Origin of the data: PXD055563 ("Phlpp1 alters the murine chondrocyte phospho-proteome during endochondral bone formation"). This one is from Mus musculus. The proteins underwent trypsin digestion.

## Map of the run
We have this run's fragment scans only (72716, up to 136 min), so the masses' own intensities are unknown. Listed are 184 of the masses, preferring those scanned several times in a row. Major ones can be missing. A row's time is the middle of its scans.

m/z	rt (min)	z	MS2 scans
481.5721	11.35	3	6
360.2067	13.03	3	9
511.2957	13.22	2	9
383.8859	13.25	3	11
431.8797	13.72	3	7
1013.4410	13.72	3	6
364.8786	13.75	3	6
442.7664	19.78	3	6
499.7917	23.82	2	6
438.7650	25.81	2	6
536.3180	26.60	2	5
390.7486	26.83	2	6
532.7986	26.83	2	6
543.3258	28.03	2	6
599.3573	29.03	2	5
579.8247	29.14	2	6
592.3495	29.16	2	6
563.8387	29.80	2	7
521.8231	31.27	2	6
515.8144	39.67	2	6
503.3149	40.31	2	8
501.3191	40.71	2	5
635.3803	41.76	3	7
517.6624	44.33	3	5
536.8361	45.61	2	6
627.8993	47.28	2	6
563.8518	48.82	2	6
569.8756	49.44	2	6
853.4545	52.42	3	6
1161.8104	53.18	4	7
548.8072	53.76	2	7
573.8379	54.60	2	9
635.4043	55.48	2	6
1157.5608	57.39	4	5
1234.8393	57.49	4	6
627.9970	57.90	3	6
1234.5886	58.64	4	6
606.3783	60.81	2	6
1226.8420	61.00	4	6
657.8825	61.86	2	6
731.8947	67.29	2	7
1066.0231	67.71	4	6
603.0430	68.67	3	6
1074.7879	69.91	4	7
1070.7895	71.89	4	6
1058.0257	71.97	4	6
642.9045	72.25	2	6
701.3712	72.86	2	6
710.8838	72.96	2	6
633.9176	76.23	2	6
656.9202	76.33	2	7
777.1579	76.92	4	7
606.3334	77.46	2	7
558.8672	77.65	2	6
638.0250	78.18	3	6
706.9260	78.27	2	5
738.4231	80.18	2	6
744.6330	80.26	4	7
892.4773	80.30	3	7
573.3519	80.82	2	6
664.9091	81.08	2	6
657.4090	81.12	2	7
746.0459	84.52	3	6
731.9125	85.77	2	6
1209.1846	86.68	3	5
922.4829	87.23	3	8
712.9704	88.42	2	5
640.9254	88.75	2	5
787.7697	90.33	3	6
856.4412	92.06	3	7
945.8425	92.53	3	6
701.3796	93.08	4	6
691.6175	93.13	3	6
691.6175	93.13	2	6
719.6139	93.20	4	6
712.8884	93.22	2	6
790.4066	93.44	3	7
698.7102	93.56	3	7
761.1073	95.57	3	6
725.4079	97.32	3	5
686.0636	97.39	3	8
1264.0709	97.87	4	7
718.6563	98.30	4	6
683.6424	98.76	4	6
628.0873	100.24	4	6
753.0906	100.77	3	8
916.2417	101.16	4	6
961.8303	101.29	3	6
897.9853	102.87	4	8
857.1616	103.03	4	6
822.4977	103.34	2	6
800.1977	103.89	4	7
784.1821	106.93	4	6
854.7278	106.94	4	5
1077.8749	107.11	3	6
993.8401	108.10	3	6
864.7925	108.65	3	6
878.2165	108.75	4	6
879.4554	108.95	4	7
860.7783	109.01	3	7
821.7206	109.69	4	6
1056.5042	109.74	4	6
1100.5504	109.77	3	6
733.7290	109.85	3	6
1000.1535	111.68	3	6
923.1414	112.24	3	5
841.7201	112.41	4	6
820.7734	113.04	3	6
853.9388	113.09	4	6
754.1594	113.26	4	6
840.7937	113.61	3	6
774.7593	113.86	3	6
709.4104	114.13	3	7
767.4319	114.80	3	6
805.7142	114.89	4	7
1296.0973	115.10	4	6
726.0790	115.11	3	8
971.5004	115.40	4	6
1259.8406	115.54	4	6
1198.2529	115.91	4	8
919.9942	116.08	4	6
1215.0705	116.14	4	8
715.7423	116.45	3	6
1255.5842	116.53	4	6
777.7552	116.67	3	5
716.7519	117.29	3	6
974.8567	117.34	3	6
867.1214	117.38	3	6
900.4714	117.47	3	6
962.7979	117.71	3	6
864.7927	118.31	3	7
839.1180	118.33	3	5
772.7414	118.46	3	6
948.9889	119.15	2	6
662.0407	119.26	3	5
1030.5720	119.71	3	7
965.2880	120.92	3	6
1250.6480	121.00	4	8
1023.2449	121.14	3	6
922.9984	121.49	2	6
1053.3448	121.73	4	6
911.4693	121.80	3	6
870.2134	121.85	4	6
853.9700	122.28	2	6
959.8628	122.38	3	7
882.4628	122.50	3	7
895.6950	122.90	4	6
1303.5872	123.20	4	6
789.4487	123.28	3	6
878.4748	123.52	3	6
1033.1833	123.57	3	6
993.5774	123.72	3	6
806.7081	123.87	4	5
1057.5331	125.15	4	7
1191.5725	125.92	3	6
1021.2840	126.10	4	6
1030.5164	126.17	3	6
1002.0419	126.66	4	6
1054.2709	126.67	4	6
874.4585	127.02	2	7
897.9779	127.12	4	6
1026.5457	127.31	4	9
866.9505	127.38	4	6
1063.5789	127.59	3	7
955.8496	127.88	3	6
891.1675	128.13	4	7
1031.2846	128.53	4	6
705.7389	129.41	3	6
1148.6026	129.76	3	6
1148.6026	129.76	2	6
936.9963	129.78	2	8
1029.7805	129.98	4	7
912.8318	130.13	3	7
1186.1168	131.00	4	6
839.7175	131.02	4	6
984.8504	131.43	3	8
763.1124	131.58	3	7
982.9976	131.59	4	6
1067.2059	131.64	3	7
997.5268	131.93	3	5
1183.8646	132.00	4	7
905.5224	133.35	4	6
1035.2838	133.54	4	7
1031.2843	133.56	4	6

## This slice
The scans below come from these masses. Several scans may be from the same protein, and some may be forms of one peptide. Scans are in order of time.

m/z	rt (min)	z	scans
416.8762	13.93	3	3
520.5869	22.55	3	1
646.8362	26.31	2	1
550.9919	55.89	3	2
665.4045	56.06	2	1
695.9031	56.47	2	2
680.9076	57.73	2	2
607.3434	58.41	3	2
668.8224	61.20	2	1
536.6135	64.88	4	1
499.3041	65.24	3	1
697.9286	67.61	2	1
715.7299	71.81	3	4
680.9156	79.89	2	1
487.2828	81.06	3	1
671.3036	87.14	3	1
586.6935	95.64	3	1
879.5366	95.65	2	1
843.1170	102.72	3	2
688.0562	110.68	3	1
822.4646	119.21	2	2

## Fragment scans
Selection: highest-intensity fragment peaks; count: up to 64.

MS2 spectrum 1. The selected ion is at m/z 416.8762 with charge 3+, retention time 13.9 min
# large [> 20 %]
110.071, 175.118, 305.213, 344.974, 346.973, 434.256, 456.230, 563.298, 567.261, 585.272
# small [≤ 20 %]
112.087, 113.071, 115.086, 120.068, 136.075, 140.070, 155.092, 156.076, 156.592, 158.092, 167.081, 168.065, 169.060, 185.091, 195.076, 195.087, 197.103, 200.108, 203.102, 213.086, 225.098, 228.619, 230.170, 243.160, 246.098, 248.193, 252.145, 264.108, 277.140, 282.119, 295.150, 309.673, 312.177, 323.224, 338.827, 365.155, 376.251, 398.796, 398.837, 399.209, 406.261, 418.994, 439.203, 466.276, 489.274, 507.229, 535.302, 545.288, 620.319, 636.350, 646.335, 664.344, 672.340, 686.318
Proposed peptide: [TMTpro]-EETEGSHR
Reliability: 99%
Annotated peaks:
110.071  immonium H
112.087  immonium R-17
156.592  y2(2+)
158.092  y1-17
175.118  y1
197.103  internal SH-28
200.108  y3(2+)
225.098  internal SH
228.619  y4(2+)
264.108  internal GSH-18
282.119  internal GSH
295.150  y2-17
305.213  cleaved tag
312.177  y2
399.209  y3
406.261  a1
434.256  b1
439.203  y4-17
456.230  y4
535.302  a2
545.288  b2-18
563.298  b2
567.261  y5-18
585.272  y5
636.350  a3
646.335  b3-18
664.344  b3
686.318  y6

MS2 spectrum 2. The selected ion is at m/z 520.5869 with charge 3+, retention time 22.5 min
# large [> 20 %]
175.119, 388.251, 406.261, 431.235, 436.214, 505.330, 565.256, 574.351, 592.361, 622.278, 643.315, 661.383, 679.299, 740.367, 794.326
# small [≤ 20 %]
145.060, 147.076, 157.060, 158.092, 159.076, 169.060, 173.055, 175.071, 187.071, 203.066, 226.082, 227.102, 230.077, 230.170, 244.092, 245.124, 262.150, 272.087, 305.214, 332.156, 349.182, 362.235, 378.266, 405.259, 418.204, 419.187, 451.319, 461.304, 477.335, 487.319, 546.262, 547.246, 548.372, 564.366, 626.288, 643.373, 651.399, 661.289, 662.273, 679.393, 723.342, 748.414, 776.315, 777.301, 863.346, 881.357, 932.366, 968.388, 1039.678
Proposed peptide: [TMTpro]-TVSSSN[Deamidated]GGESSSR
Reliability: 99%
Annotated peaks:
145.060  internal N[Deamidated]G-28
147.076  internal SS-28
157.060  internal SS-18
158.092  y1-17
159.076  internal GE-28
169.060  internal GE-18
173.055  internal N[Deamidated]G
175.071  internal SS
175.119  y1
187.071  internal GE
203.066  internal SN[Deamidated]
226.082  internal GGE-18
230.077  internal N[Deamidated]GG
244.092  internal GGE
245.124  y2-17
262.150  y2
305.214  cleaved tag
332.156  y3-17
349.182  y3
378.266  a1
406.261  b1
418.204  y4-18
419.187  y4-17
436.214  y4
477.335  a2
487.319  b2-18
505.330  b2
547.246  y5-18
564.366  a3
565.256  y5
574.351  b3-18
592.361  b3
622.278  y6
651.399  a4
661.289  y7-18
661.383  b4-18
662.273  y7-17
679.299  y7
679.393  b4
748.414  b5-18
776.315  y8-18
777.301  y8-17
794.326  y8
863.346  y9-18
881.357  y9
968.388  y10

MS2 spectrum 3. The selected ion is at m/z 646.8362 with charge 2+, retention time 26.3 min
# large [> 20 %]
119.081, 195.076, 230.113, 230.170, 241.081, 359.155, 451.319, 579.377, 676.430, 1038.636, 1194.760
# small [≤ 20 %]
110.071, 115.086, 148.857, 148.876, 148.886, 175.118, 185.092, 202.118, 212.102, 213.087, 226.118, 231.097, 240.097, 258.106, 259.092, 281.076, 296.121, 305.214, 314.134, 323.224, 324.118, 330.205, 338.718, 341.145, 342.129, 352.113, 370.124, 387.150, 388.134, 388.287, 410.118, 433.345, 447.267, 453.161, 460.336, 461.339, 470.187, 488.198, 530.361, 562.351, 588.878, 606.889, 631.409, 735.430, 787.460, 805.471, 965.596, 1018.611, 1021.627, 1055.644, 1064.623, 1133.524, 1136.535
Proposed peptide: TQEEEPQK[TMTpro]
Reliability: 99%
Annotated peaks:
202.118  a2
212.102  b2-18
213.087  b2-17
226.118  internal PQ
230.113  b2
231.097  internal EE-28
240.097  internal QE-18
241.081  internal EE-18
258.106  internal QE
259.092  internal EE
305.214  cleaved tag
341.145  b3-18
342.129  b3-17
359.155  b3
370.124  internal EEE-18
387.150  internal QEE
388.134  internal EEE
451.319  y1
470.187  b4-18
488.198  b4
562.351  y2-17
579.377  y2
676.430  y3
787.460  y4-18
805.471  y4

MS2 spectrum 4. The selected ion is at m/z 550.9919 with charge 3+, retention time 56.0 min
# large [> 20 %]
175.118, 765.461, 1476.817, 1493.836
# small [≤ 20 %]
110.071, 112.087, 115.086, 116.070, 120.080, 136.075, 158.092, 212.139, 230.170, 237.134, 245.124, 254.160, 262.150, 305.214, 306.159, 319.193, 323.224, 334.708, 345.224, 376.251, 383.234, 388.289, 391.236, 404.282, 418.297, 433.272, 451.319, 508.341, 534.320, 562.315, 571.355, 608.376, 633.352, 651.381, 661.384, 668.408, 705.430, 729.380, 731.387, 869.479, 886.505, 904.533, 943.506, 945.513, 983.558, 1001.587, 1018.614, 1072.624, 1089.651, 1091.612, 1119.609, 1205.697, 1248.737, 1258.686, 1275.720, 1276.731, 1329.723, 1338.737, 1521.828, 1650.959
Proposed peptide: [TMTpro]-AGEAPRPPPVLSR
Reliability: 99%
Annotated peaks:
112.087  immonium R-17
158.092  y1-17
175.118  y1
245.124  y2-17
254.160  internal PR
262.150  y2
305.214  cleaved tag
334.708  y6(2+)
376.251  b1
383.234  y7(2+)
391.236  internal PPPV
433.272  b2
534.320  a3
562.315  b3
571.355  y5
633.352  b4
651.381  y6-17
668.408  y6
765.461  y7
869.479  b6-17
886.505  b6
904.533  y8-17
983.558  b7
1001.587  y9-17
1018.614  y9
1072.624  y10-17
1089.651  y10
1248.737  a10
1258.686  y12-17
1275.720  y12
1276.731  b10
1650.959  prec

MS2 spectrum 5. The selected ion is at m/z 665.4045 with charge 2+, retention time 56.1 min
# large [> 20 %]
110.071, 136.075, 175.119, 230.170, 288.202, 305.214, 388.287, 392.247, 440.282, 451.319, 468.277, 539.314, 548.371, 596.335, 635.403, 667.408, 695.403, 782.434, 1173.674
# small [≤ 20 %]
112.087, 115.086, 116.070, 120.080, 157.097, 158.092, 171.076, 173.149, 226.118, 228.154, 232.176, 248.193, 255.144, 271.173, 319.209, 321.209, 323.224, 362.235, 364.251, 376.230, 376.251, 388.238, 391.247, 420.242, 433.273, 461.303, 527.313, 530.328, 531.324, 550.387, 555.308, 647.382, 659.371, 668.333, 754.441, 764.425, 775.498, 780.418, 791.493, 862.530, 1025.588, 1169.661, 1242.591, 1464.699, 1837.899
Proposed peptide: [TMTpro]-YAGVSPK[TMTpro]
Reliability: 99%
Annotated peaks:
136.075  immonium Y
305.214  cleaved tag
440.282  a1
451.319  y1
468.277  b1
539.314  b2
548.371  y2
596.335  b3
635.403  y3
667.408  a4
695.403  b4
754.441  a5
764.425  b5-18
782.434  b5
791.493  y5
862.530  y6

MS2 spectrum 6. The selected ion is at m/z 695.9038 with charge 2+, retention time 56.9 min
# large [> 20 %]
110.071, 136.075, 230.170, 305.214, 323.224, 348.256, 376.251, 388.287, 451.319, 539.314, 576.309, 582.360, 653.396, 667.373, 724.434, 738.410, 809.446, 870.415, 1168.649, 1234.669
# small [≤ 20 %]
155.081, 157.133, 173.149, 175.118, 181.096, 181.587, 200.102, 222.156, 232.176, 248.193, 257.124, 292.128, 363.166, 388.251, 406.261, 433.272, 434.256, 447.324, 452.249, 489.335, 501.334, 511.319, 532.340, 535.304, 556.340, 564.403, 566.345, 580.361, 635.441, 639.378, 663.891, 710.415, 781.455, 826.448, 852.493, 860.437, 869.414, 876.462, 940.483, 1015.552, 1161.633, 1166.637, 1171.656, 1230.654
Proposed peptide: [TMTpro]-AYQAAMK[TMTpro]
Reliability: 99%
Annotated peaks:
136.075  immonium Y
305.214  cleaved tag
348.256  a1
363.166  internal YQA
376.251  b1
451.319  y1
511.319  a2
539.314  b2
582.360  y2
639.378  a3
653.396  y3
667.373  b3
710.415  a4
724.434  y4
738.410  b4
781.455  a5
809.446  b5
852.493  y5
940.483  b6
1015.552  y6

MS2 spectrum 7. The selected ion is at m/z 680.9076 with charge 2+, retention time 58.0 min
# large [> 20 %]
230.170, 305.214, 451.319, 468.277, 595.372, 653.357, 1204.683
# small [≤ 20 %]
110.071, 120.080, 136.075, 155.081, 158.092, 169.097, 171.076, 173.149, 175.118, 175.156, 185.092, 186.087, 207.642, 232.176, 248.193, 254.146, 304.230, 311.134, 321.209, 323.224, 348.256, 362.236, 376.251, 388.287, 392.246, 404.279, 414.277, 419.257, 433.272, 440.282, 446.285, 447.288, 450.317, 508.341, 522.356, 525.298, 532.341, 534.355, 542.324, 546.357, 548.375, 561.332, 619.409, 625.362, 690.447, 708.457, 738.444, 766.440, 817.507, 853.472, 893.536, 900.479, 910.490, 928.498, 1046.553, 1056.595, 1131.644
Proposed peptide: [TMTpro]-YGQLSGK[TMTpro]
Reliability: 99%
Annotated peaks:
136.075  immonium Y
305.214  cleaved tag
440.282  a1
451.319  y1
468.277  b1
508.341  y2
525.298  b2
595.372  y3
625.362  a3
653.357  b3
690.447  y4-18
708.457  y4
738.444  a4
766.440  b4
853.472  b5
893.536  y6
910.490  b6

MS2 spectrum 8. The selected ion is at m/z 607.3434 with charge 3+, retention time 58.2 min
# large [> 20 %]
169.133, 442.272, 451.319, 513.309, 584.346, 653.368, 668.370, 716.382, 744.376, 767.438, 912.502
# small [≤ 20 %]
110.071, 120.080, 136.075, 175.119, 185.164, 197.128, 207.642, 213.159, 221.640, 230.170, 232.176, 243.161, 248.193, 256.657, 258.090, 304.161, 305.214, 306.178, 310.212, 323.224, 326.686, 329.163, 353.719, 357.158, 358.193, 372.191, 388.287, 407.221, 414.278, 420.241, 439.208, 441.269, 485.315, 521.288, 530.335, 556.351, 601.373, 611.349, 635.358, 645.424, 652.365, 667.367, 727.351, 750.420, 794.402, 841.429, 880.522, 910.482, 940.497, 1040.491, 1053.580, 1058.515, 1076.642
Proposed peptide: [TMTpro]-HAAC[Carbamidomethyl]PVLVGC[Carbamidomethyl]K[TMTpro]
Reliability: 99%
Annotated peaks:
110.071  immonium H
169.133  internal PV-28
185.164  internal VL-28
197.128  internal PV
213.159  internal VL
221.640  b1(2+)
258.090  internal C[Carbamidomethyl]P
305.214  cleaved tag
306.178  y2(2+)
310.212  internal PVL
357.158  internal C[Carbamidomethyl]PV
414.278  a1
442.272  b1
451.319  y1
485.315  a2
513.309  b2
556.351  a3
584.346  b3
611.349  y2
668.370  y3
716.382  a4
744.376  b4
767.438  y4
841.429  b5
880.522  y5
912.502  a6
940.497  b6
1053.580  b7
1076.642  y7

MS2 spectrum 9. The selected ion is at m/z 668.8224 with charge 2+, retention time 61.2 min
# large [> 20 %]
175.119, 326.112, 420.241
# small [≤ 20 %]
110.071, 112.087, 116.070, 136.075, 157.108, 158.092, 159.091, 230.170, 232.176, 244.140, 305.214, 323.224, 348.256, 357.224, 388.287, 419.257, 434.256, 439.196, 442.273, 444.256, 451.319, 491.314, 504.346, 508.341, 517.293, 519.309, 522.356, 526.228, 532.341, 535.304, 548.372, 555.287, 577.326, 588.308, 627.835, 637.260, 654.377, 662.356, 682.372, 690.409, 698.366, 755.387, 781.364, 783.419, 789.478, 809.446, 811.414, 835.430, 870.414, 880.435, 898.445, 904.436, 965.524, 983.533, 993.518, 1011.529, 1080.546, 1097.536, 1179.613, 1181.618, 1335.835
Proposed peptide: [TMTpro]-DVYESLC[Trioxidation]R
Reliability: 90%
Annotated peaks:
112.087  immonium R-17
136.075  immonium Y
157.108  y1-18
158.092  y1-17
175.119  y1
305.214  cleaved tag
326.112  y2
420.241  b1
439.196  y3
491.314  a2
519.309  b2
526.228  y4
637.260  y5-18
654.377  a3
682.372  b3
783.419  a4
811.414  b4
880.435  b5-18
898.445  b5
983.533  a6
993.518  b6-18
1011.529  b6

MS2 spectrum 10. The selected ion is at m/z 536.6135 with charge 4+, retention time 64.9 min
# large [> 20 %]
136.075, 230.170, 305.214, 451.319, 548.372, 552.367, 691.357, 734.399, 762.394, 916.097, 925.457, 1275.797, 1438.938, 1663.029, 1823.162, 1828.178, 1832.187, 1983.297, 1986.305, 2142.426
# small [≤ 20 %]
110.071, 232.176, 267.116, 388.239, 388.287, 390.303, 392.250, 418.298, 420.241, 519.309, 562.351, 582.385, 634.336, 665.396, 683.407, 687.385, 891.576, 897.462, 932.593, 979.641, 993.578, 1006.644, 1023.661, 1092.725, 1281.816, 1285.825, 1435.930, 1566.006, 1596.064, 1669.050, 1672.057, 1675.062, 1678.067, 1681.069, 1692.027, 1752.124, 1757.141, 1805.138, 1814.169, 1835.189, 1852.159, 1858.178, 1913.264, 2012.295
Proposed peptide: [TMTpro]-IK[TMTpro]EIAK[TMTpro]PK[TMTpro]
Reliability: 90%
Annotated peaks:
305.214  cleaved tag
390.303  a1
418.298  b1
451.319  y1
548.372  y2
582.385  b5(2+)
979.641  b3
1092.725  b4
1596.064  b6
Likely interfering peptide: [TMTpro]-DVDGAYMTK[TMTpro], charge 3, m/z 536.62; its peaks: b2 519.309, y2 552.367, b3 634.336, y3 683.407, b4 691.357, b5 762.394, b6 925.457

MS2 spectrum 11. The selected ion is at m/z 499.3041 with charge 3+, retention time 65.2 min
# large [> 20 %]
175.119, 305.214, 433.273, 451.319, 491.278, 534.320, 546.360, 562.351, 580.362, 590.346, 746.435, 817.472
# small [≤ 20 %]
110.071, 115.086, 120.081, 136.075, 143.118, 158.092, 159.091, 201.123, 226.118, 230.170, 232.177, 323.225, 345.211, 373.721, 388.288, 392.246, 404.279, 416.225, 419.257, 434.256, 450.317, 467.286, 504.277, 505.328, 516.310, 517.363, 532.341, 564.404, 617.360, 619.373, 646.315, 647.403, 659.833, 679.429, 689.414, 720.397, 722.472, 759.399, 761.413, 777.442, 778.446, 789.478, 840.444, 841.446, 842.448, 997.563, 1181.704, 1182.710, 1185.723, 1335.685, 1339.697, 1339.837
Proposed peptide: [TMTpro]-EGVVGAVEK[TMTpro]
Reliability: 99%
Annotated peaks:
305.214  cleaved tag
434.256  b1
451.319  y1
491.278  b2
562.351  a3
580.362  y2
590.346  b3
679.429  y3
689.414  b4
746.435  b5
789.478  y5-18
817.472  b6

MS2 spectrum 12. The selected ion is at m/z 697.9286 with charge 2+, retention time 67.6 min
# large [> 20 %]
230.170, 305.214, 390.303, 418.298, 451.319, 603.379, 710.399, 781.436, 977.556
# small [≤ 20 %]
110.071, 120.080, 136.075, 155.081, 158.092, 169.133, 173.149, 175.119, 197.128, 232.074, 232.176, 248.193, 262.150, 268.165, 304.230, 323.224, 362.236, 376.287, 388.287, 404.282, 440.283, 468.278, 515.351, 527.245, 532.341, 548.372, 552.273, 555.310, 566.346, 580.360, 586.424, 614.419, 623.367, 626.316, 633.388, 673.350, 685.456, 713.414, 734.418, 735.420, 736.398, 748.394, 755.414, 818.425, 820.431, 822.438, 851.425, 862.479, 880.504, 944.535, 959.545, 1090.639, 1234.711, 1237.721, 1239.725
Proposed peptide: [TMTpro]-LPVASGDK[TMTpro]
Reliability: 99%
Annotated peaks:
169.133  internal PV-28
197.128  internal PV
268.165  internal PVA
305.214  cleaved tag
390.303  a1
418.298  b1
451.319  y1
515.351  b2
527.245  internal PVASGD
566.346  y2
586.424  a3
614.419  b3
623.367  y3
685.456  b4
710.399  y4
781.436  y5
880.504  y6
944.535  b7
959.545  y7-18
977.556  y7

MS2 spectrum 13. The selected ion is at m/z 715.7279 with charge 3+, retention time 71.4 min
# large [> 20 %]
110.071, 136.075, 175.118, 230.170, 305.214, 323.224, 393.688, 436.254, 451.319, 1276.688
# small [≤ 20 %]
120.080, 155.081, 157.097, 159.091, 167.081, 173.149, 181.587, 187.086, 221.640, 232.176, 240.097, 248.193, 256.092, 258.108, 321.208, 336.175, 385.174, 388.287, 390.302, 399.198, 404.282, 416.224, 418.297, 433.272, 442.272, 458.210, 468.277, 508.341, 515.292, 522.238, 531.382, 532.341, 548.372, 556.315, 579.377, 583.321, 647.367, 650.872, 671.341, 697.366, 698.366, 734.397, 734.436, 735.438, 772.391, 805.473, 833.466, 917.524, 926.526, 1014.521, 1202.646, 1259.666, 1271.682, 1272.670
Proposed peptide: [TMTpro]-QVDSVN[Deamidated]GTLPSYQK[TMTpro]
Reliability: 90%
Annotated peaks:
136.075  immonium Y
305.214  cleaved tag
433.272  b1
451.319  y1
532.341  b2
579.377  y2
647.367  b3
734.397  b4
805.473  a5
833.466  b5
926.526  y5

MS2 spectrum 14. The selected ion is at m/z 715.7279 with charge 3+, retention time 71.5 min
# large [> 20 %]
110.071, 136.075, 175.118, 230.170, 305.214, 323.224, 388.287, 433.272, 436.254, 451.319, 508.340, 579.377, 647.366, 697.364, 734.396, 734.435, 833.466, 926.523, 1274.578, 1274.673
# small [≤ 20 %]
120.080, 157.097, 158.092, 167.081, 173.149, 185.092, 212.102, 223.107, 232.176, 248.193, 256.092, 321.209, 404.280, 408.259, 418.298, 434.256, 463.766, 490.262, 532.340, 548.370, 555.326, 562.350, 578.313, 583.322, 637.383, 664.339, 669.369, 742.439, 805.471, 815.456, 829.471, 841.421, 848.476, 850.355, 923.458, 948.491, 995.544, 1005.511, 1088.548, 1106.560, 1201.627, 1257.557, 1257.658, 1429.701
Same precursor as scan 13 and at about the same time. The peaks in common include scan 13's b1, b2, b3, b4, b5, y1, y2 and y5.
Proposed peptide: [TMTpro]-QVDSVN[Deamidated]GTLPSYQK[TMTpro]
Reliability: 99%
Annotated peaks:
136.075  immonium Y
305.214  cleaved tag
433.272  b1
451.319  y1
463.766  y5(2+)
532.340  b2
562.350  y2-17
579.377  y2
647.366  b3
734.396  b4
742.439  y3
805.471  a5
815.456  b5-18
829.471  y4
833.466  b5
926.523  y5
948.491  b6
1005.511  b7
1088.548  b8-18
1106.560  b8
1201.627  b9-18

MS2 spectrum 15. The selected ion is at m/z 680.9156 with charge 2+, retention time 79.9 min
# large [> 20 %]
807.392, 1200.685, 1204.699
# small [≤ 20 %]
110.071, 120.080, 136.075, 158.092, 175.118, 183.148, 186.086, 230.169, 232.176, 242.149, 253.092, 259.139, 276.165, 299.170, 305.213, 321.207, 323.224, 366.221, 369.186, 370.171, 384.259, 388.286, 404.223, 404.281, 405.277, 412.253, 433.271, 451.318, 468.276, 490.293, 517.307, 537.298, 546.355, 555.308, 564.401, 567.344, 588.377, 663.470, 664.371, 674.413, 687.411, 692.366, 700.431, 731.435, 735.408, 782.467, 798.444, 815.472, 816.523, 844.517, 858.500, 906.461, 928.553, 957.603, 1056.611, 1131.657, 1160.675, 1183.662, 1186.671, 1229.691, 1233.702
Proposed peptide: [TMTpro]-QLQGLLQTR
Reliability: 99%
Annotated peaks:
158.092  y1-17
175.118  y1
259.139  y2-17
276.165  y2
305.213  cleaved tag
404.223  y3
405.277  a1
433.271  b1
517.307  y4
546.355  b2
674.413  b3
687.411  y6
731.435  b4
798.444  y7-17
815.472  y7
816.523  a5
844.517  b5
928.553  y8
957.603  b6

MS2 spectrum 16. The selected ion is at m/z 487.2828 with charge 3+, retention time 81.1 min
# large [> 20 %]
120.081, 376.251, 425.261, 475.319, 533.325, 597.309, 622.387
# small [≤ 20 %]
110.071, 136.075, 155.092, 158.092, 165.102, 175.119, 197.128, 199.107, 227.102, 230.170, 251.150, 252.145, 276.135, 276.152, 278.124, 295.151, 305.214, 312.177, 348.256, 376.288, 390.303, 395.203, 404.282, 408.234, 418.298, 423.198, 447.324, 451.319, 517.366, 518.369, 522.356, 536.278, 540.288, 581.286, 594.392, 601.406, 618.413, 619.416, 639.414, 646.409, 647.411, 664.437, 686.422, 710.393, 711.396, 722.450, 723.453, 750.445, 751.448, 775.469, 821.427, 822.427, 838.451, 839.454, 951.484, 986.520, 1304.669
Proposed peptide: [TMTpro]-AVFQLGDLHR
Reliability: 99%
Annotated peaks:
110.071  immonium H
120.081  immonium F
158.092  y1-17
175.119  y1
251.150  internal LH
276.135  internal FQ
295.151  y2-17
305.214  cleaved tag
312.177  y2
348.256  a1
376.251  b1
408.234  y3-17
423.198  internal GDLH
425.261  y3
447.324  a2
475.319  b2
540.288  y4
594.392  a3
597.309  y5
622.387  b3
710.393  y6
722.450  a4
750.445  b4
821.427  y7-17
838.451  y7

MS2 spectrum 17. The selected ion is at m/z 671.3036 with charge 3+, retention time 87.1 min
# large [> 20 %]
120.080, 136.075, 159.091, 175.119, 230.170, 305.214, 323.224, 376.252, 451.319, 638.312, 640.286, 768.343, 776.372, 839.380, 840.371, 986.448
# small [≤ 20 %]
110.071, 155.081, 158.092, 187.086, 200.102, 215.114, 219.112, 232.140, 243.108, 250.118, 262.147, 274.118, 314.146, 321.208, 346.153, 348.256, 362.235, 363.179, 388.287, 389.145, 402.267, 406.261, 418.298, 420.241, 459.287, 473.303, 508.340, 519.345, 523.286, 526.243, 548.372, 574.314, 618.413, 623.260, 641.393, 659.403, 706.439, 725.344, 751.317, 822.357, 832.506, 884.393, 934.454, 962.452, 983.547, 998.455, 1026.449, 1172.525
Proposed peptide: [TMTpro]-AM[Oxidation]DSDWFAQNYMGR
Reliability: 99%
Annotated peaks:
120.080  immonium F
136.075  immonium Y
158.092  y1-17
159.091  immonium W
175.119  y1
200.102  internal AQ
215.114  y2-17
219.112  internal FA
232.140  y2
243.108  internal QN
305.214  cleaved tag
314.146  internal AQN
346.153  y3-17
348.256  a1
363.179  y3
376.252  b1
389.145  internal SDW
459.287  b2-64
523.286  b2
526.243  y4
574.314  b3-64
623.260  y5-17
638.312  b3
640.286  y5
725.344  b4
751.317  y6-17
768.343  y6
776.372  b5-64
822.357  b5-18
839.380  y7
840.371  b5
962.452  b6-64
986.448  y8
998.455  a6
1026.449  b6
1172.525  y9

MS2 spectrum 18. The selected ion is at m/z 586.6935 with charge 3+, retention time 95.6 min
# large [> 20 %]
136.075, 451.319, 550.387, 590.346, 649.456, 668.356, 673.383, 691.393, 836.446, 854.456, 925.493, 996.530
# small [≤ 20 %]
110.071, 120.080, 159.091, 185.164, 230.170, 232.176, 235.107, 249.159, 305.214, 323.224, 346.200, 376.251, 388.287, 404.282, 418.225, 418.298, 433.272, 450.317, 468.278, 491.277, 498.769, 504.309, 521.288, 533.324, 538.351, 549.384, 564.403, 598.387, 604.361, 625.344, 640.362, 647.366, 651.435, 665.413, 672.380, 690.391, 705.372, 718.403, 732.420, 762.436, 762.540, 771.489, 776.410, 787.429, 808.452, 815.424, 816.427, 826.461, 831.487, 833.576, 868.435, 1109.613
Proposed peptide: [TMTpro]-ADVTYAALVVK[TMTpro]
Reliability: 99%
Annotated peaks:
136.075  immonium Y
235.107  internal YA
305.214  cleaved tag
376.251  b1
451.319  y1
491.277  b2
550.387  y2
590.346  b3
649.456  y3
673.383  b4-18
691.393  b4
762.540  y4
826.461  a5
833.576  y5
836.446  b5-18
854.456  b5
925.493  b6
996.530  b7
1109.613  b8

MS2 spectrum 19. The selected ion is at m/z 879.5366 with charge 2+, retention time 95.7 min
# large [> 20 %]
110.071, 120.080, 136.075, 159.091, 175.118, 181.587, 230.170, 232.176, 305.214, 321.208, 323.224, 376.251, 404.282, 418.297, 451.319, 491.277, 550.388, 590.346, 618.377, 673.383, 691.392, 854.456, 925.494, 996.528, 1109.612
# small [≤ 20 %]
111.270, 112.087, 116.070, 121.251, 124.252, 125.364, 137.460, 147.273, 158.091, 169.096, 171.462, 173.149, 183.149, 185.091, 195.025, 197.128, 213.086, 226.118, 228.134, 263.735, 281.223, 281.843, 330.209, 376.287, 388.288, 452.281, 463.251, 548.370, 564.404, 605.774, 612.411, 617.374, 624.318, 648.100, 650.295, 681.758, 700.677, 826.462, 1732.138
Same neutral mass as scan 18, at another charge and at about the same time. The peaks in common include that scan's b3, b4, b5, b6, b7, b8, y1 and y2.
Proposed peptide: [TMTpro]-ADVTYAALVVK[TMTpro]
Reliability: 99%
Annotated peaks:
136.075  immonium Y
305.214  cleaved tag
376.251  b1
451.319  y1
491.277  b2
550.388  y2
590.346  b3
673.383  b4-18
691.392  b4
826.462  a5
854.456  b5
925.494  b6
996.528  b7
1109.612  b8

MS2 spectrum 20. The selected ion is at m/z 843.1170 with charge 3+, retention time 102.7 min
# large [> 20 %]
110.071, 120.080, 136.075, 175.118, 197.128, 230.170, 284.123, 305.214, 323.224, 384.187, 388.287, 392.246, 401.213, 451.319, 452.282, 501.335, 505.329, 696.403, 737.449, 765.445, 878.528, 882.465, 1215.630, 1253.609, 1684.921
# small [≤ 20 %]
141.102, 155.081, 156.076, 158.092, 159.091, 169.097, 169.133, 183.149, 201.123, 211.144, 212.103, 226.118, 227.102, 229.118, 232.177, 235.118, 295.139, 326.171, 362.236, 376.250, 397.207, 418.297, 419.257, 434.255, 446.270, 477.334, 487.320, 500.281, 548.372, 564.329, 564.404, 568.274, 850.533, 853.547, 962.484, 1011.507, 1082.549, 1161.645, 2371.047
Proposed peptide: [TMTpro]-SLPYLPADIGNAEGEPVVPER
Reliability: 99%
Annotated peaks:
136.075  immonium Y
141.102  internal PA-28
158.092  y1-17
169.097  internal PA
169.133  internal PV-28
175.118  y1
183.149  internal LP-28
197.128  internal PV
201.123  internal DI-28
211.144  internal LP
227.102  internal EP
229.118  internal DI
284.123  internal PAD
305.214  cleaved tag
326.171  internal EPV
384.187  y3-17
392.246  b1
397.207  internal LPAD
401.213  y3
477.334  a2
487.320  b2-18
500.281  y4
505.329  b2
568.274  internal PADIGN
696.403  y6
737.449  a4
765.445  b4
850.533  a5
878.528  b5
882.465  y8
1011.507  y9
1082.549  y10
1161.645  b8
1253.609  y12

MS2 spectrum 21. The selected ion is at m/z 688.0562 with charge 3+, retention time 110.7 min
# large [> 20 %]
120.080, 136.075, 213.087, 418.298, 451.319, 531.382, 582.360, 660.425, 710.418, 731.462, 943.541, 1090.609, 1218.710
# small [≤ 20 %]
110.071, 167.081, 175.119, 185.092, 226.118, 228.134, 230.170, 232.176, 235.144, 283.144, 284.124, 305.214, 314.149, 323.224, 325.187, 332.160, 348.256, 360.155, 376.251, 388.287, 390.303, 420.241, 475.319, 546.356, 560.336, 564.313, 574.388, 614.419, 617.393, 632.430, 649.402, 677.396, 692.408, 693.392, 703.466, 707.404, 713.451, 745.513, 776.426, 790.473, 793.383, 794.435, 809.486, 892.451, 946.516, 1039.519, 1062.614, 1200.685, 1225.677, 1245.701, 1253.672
Proposed peptide: [TMTpro]-ILEAPDFYVQMK[TMTpro]
Reliability: 99%
Annotated peaks:
120.080  immonium F
136.075  immonium Y
185.092  internal PD-28
213.087  internal PD
228.134  internal VQ
284.124  internal APD
305.214  cleaved tag
360.155  internal PDF
390.303  a1
418.298  b1
451.319  y1
531.382  b2
582.360  y2
632.430  a3
660.425  b3
692.408  y3-18
693.392  y3-17
703.466  a4
710.418  y3
713.451  b4-18
731.462  b4
809.486  y4
943.541  b6
1062.614  a7
1090.609  b7
1225.677  a8
1253.672  b8

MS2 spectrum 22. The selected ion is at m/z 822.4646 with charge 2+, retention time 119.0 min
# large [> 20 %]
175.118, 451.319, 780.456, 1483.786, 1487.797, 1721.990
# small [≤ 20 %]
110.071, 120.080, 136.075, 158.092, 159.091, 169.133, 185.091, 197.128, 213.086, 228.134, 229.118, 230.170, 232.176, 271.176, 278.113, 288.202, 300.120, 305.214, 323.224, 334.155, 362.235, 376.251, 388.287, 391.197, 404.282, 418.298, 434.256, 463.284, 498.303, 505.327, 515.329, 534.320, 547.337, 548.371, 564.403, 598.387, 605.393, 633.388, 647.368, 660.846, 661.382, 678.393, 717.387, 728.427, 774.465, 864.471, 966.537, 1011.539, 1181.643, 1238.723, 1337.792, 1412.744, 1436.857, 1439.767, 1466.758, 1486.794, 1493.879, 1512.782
Proposed peptide: [TMTpro]-GTAVFWYNLLR
Reliability: 99%
Annotated peaks:
120.080  immonium F
136.075  immonium Y
158.092  y1-17
159.091  immonium W
175.118  y1
271.176  y2-17
288.202  y2
305.214  cleaved tag
362.235  b1
391.197  internal YNL
463.284  b2
498.303  y4-17
515.329  y4
534.320  b3
605.393  a4
633.388  b4
678.393  y5
780.456  b5
864.471  y6
966.537  b6
1011.539  y7
1181.643  y9

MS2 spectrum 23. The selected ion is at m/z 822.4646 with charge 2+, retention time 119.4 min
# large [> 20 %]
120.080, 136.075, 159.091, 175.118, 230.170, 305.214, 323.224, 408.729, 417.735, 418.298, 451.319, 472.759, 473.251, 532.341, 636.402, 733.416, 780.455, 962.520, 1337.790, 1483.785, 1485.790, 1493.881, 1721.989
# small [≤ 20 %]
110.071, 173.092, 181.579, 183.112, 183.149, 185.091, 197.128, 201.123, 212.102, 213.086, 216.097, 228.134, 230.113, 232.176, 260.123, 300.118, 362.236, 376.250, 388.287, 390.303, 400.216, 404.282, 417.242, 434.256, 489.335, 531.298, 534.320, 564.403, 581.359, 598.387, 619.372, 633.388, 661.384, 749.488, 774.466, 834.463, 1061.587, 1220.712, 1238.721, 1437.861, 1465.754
Same precursor as scan 22 and at about the same time. Shared peaks include that scan's b1, b3, b4, b5 and y1.
Proposed peptide: [TMTpro]-GTAVFWYNLLR
Reliability: 98%
Annotated peaks:
120.080  immonium F
136.075  immonium Y
159.091  immonium W
175.118  y1
305.214  cleaved tag
362.236  b1
534.320  b3
633.388  b4
780.455  b5

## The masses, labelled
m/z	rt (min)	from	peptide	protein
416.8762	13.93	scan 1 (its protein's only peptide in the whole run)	[TMTpro]-EETEGSHR	Tceal8 (rests on one peptide)
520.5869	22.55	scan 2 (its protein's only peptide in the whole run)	[TMTpro]-TVSSSN[Deamidated]GGESSSR	Pcnp (rests on one peptide)
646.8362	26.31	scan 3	TQEEEPQK[TMTpro]	Itsn2
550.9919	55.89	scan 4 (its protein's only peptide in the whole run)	[TMTpro]-AGEAPRPPPVLSR	Ltbp2 (rests on one peptide)
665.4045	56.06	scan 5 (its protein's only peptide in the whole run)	[TMTpro]-YAGVSPK[TMTpro]	Adamts1 (rests on one peptide)
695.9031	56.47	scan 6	[TMTpro]-AYQAAMK[TMTpro]	Ccnt1
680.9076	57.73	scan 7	[TMTpro]-YGQLSGK[TMTpro]	Pdcd5
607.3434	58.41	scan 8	[TMTpro]-HAAC[Carbamidomethyl]PVLVGC[Carbamidomethyl]K[TMTpro]	P4ha2
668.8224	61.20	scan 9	[TMTpro]-DVYESLC[Trioxidation]R	P4ha2
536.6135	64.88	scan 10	[TMTpro]-IK[TMTpro]EIAK[TMTpro]PK[TMTpro]	P4ha2
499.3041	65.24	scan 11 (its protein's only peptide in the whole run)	[TMTpro]-EGVVGAVEK[TMTpro]	Sncg (rests on one peptide)
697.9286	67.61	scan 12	[TMTpro]-LPVASGDK[TMTpro]	Ccnt1
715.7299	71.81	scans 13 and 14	[TMTpro]-QVDSVN[Deamidated]GTLPSYQK[TMTpro]	Itsn2
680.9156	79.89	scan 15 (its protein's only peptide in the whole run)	[TMTpro]-QLQGLLQTR	Minpp1 (rests on one peptide)
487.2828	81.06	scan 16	[TMTpro]-AVFQLGDLHR	P4ha2
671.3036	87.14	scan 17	[TMTpro]-AM[Oxidation]DSDWFAQNYMGR	Hadhb
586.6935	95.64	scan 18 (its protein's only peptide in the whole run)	[TMTpro]-ADVTYAALVVK[TMTpro]	Idua (rests on one peptide)
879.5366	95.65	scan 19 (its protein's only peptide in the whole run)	[TMTpro]-ADVTYAALVVK[TMTpro]	Idua (rests on one peptide)
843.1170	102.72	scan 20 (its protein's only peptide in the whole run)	[TMTpro]-SLPYLPADIGNAEGEPVVPER	Gdap2 (rests on one peptide)
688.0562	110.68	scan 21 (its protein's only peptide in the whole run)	[TMTpro]-ILEAPDFYVQMK[TMTpro]	Ankrd13a (rests on one peptide)
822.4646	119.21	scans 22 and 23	[TMTpro]-GTAVFWYNLLR	P4ha2

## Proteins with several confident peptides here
- Scans 3, 13 and 14: 2 peptides of Intersectin-2 (Itsn2, Q9Z0R6). These scans cover residues 337-358 of its 1659 residues.
- Scans 6 and 12: 2 peptides of Cyclin-T1 (Ccnt1, Q9QWV9). These scans cover residues 260-266 and 463-470 of its 724 residues.
- Scans 8, 9, 10, 16, 22 and 23: 5 peptides of Prolyl 4-hydroxylase subunit alpha-2 (P4ha2, Q60716). These scans cover residues 218-227, 290-297, 355-362, 483-493 and 503-513 of its 537 residues.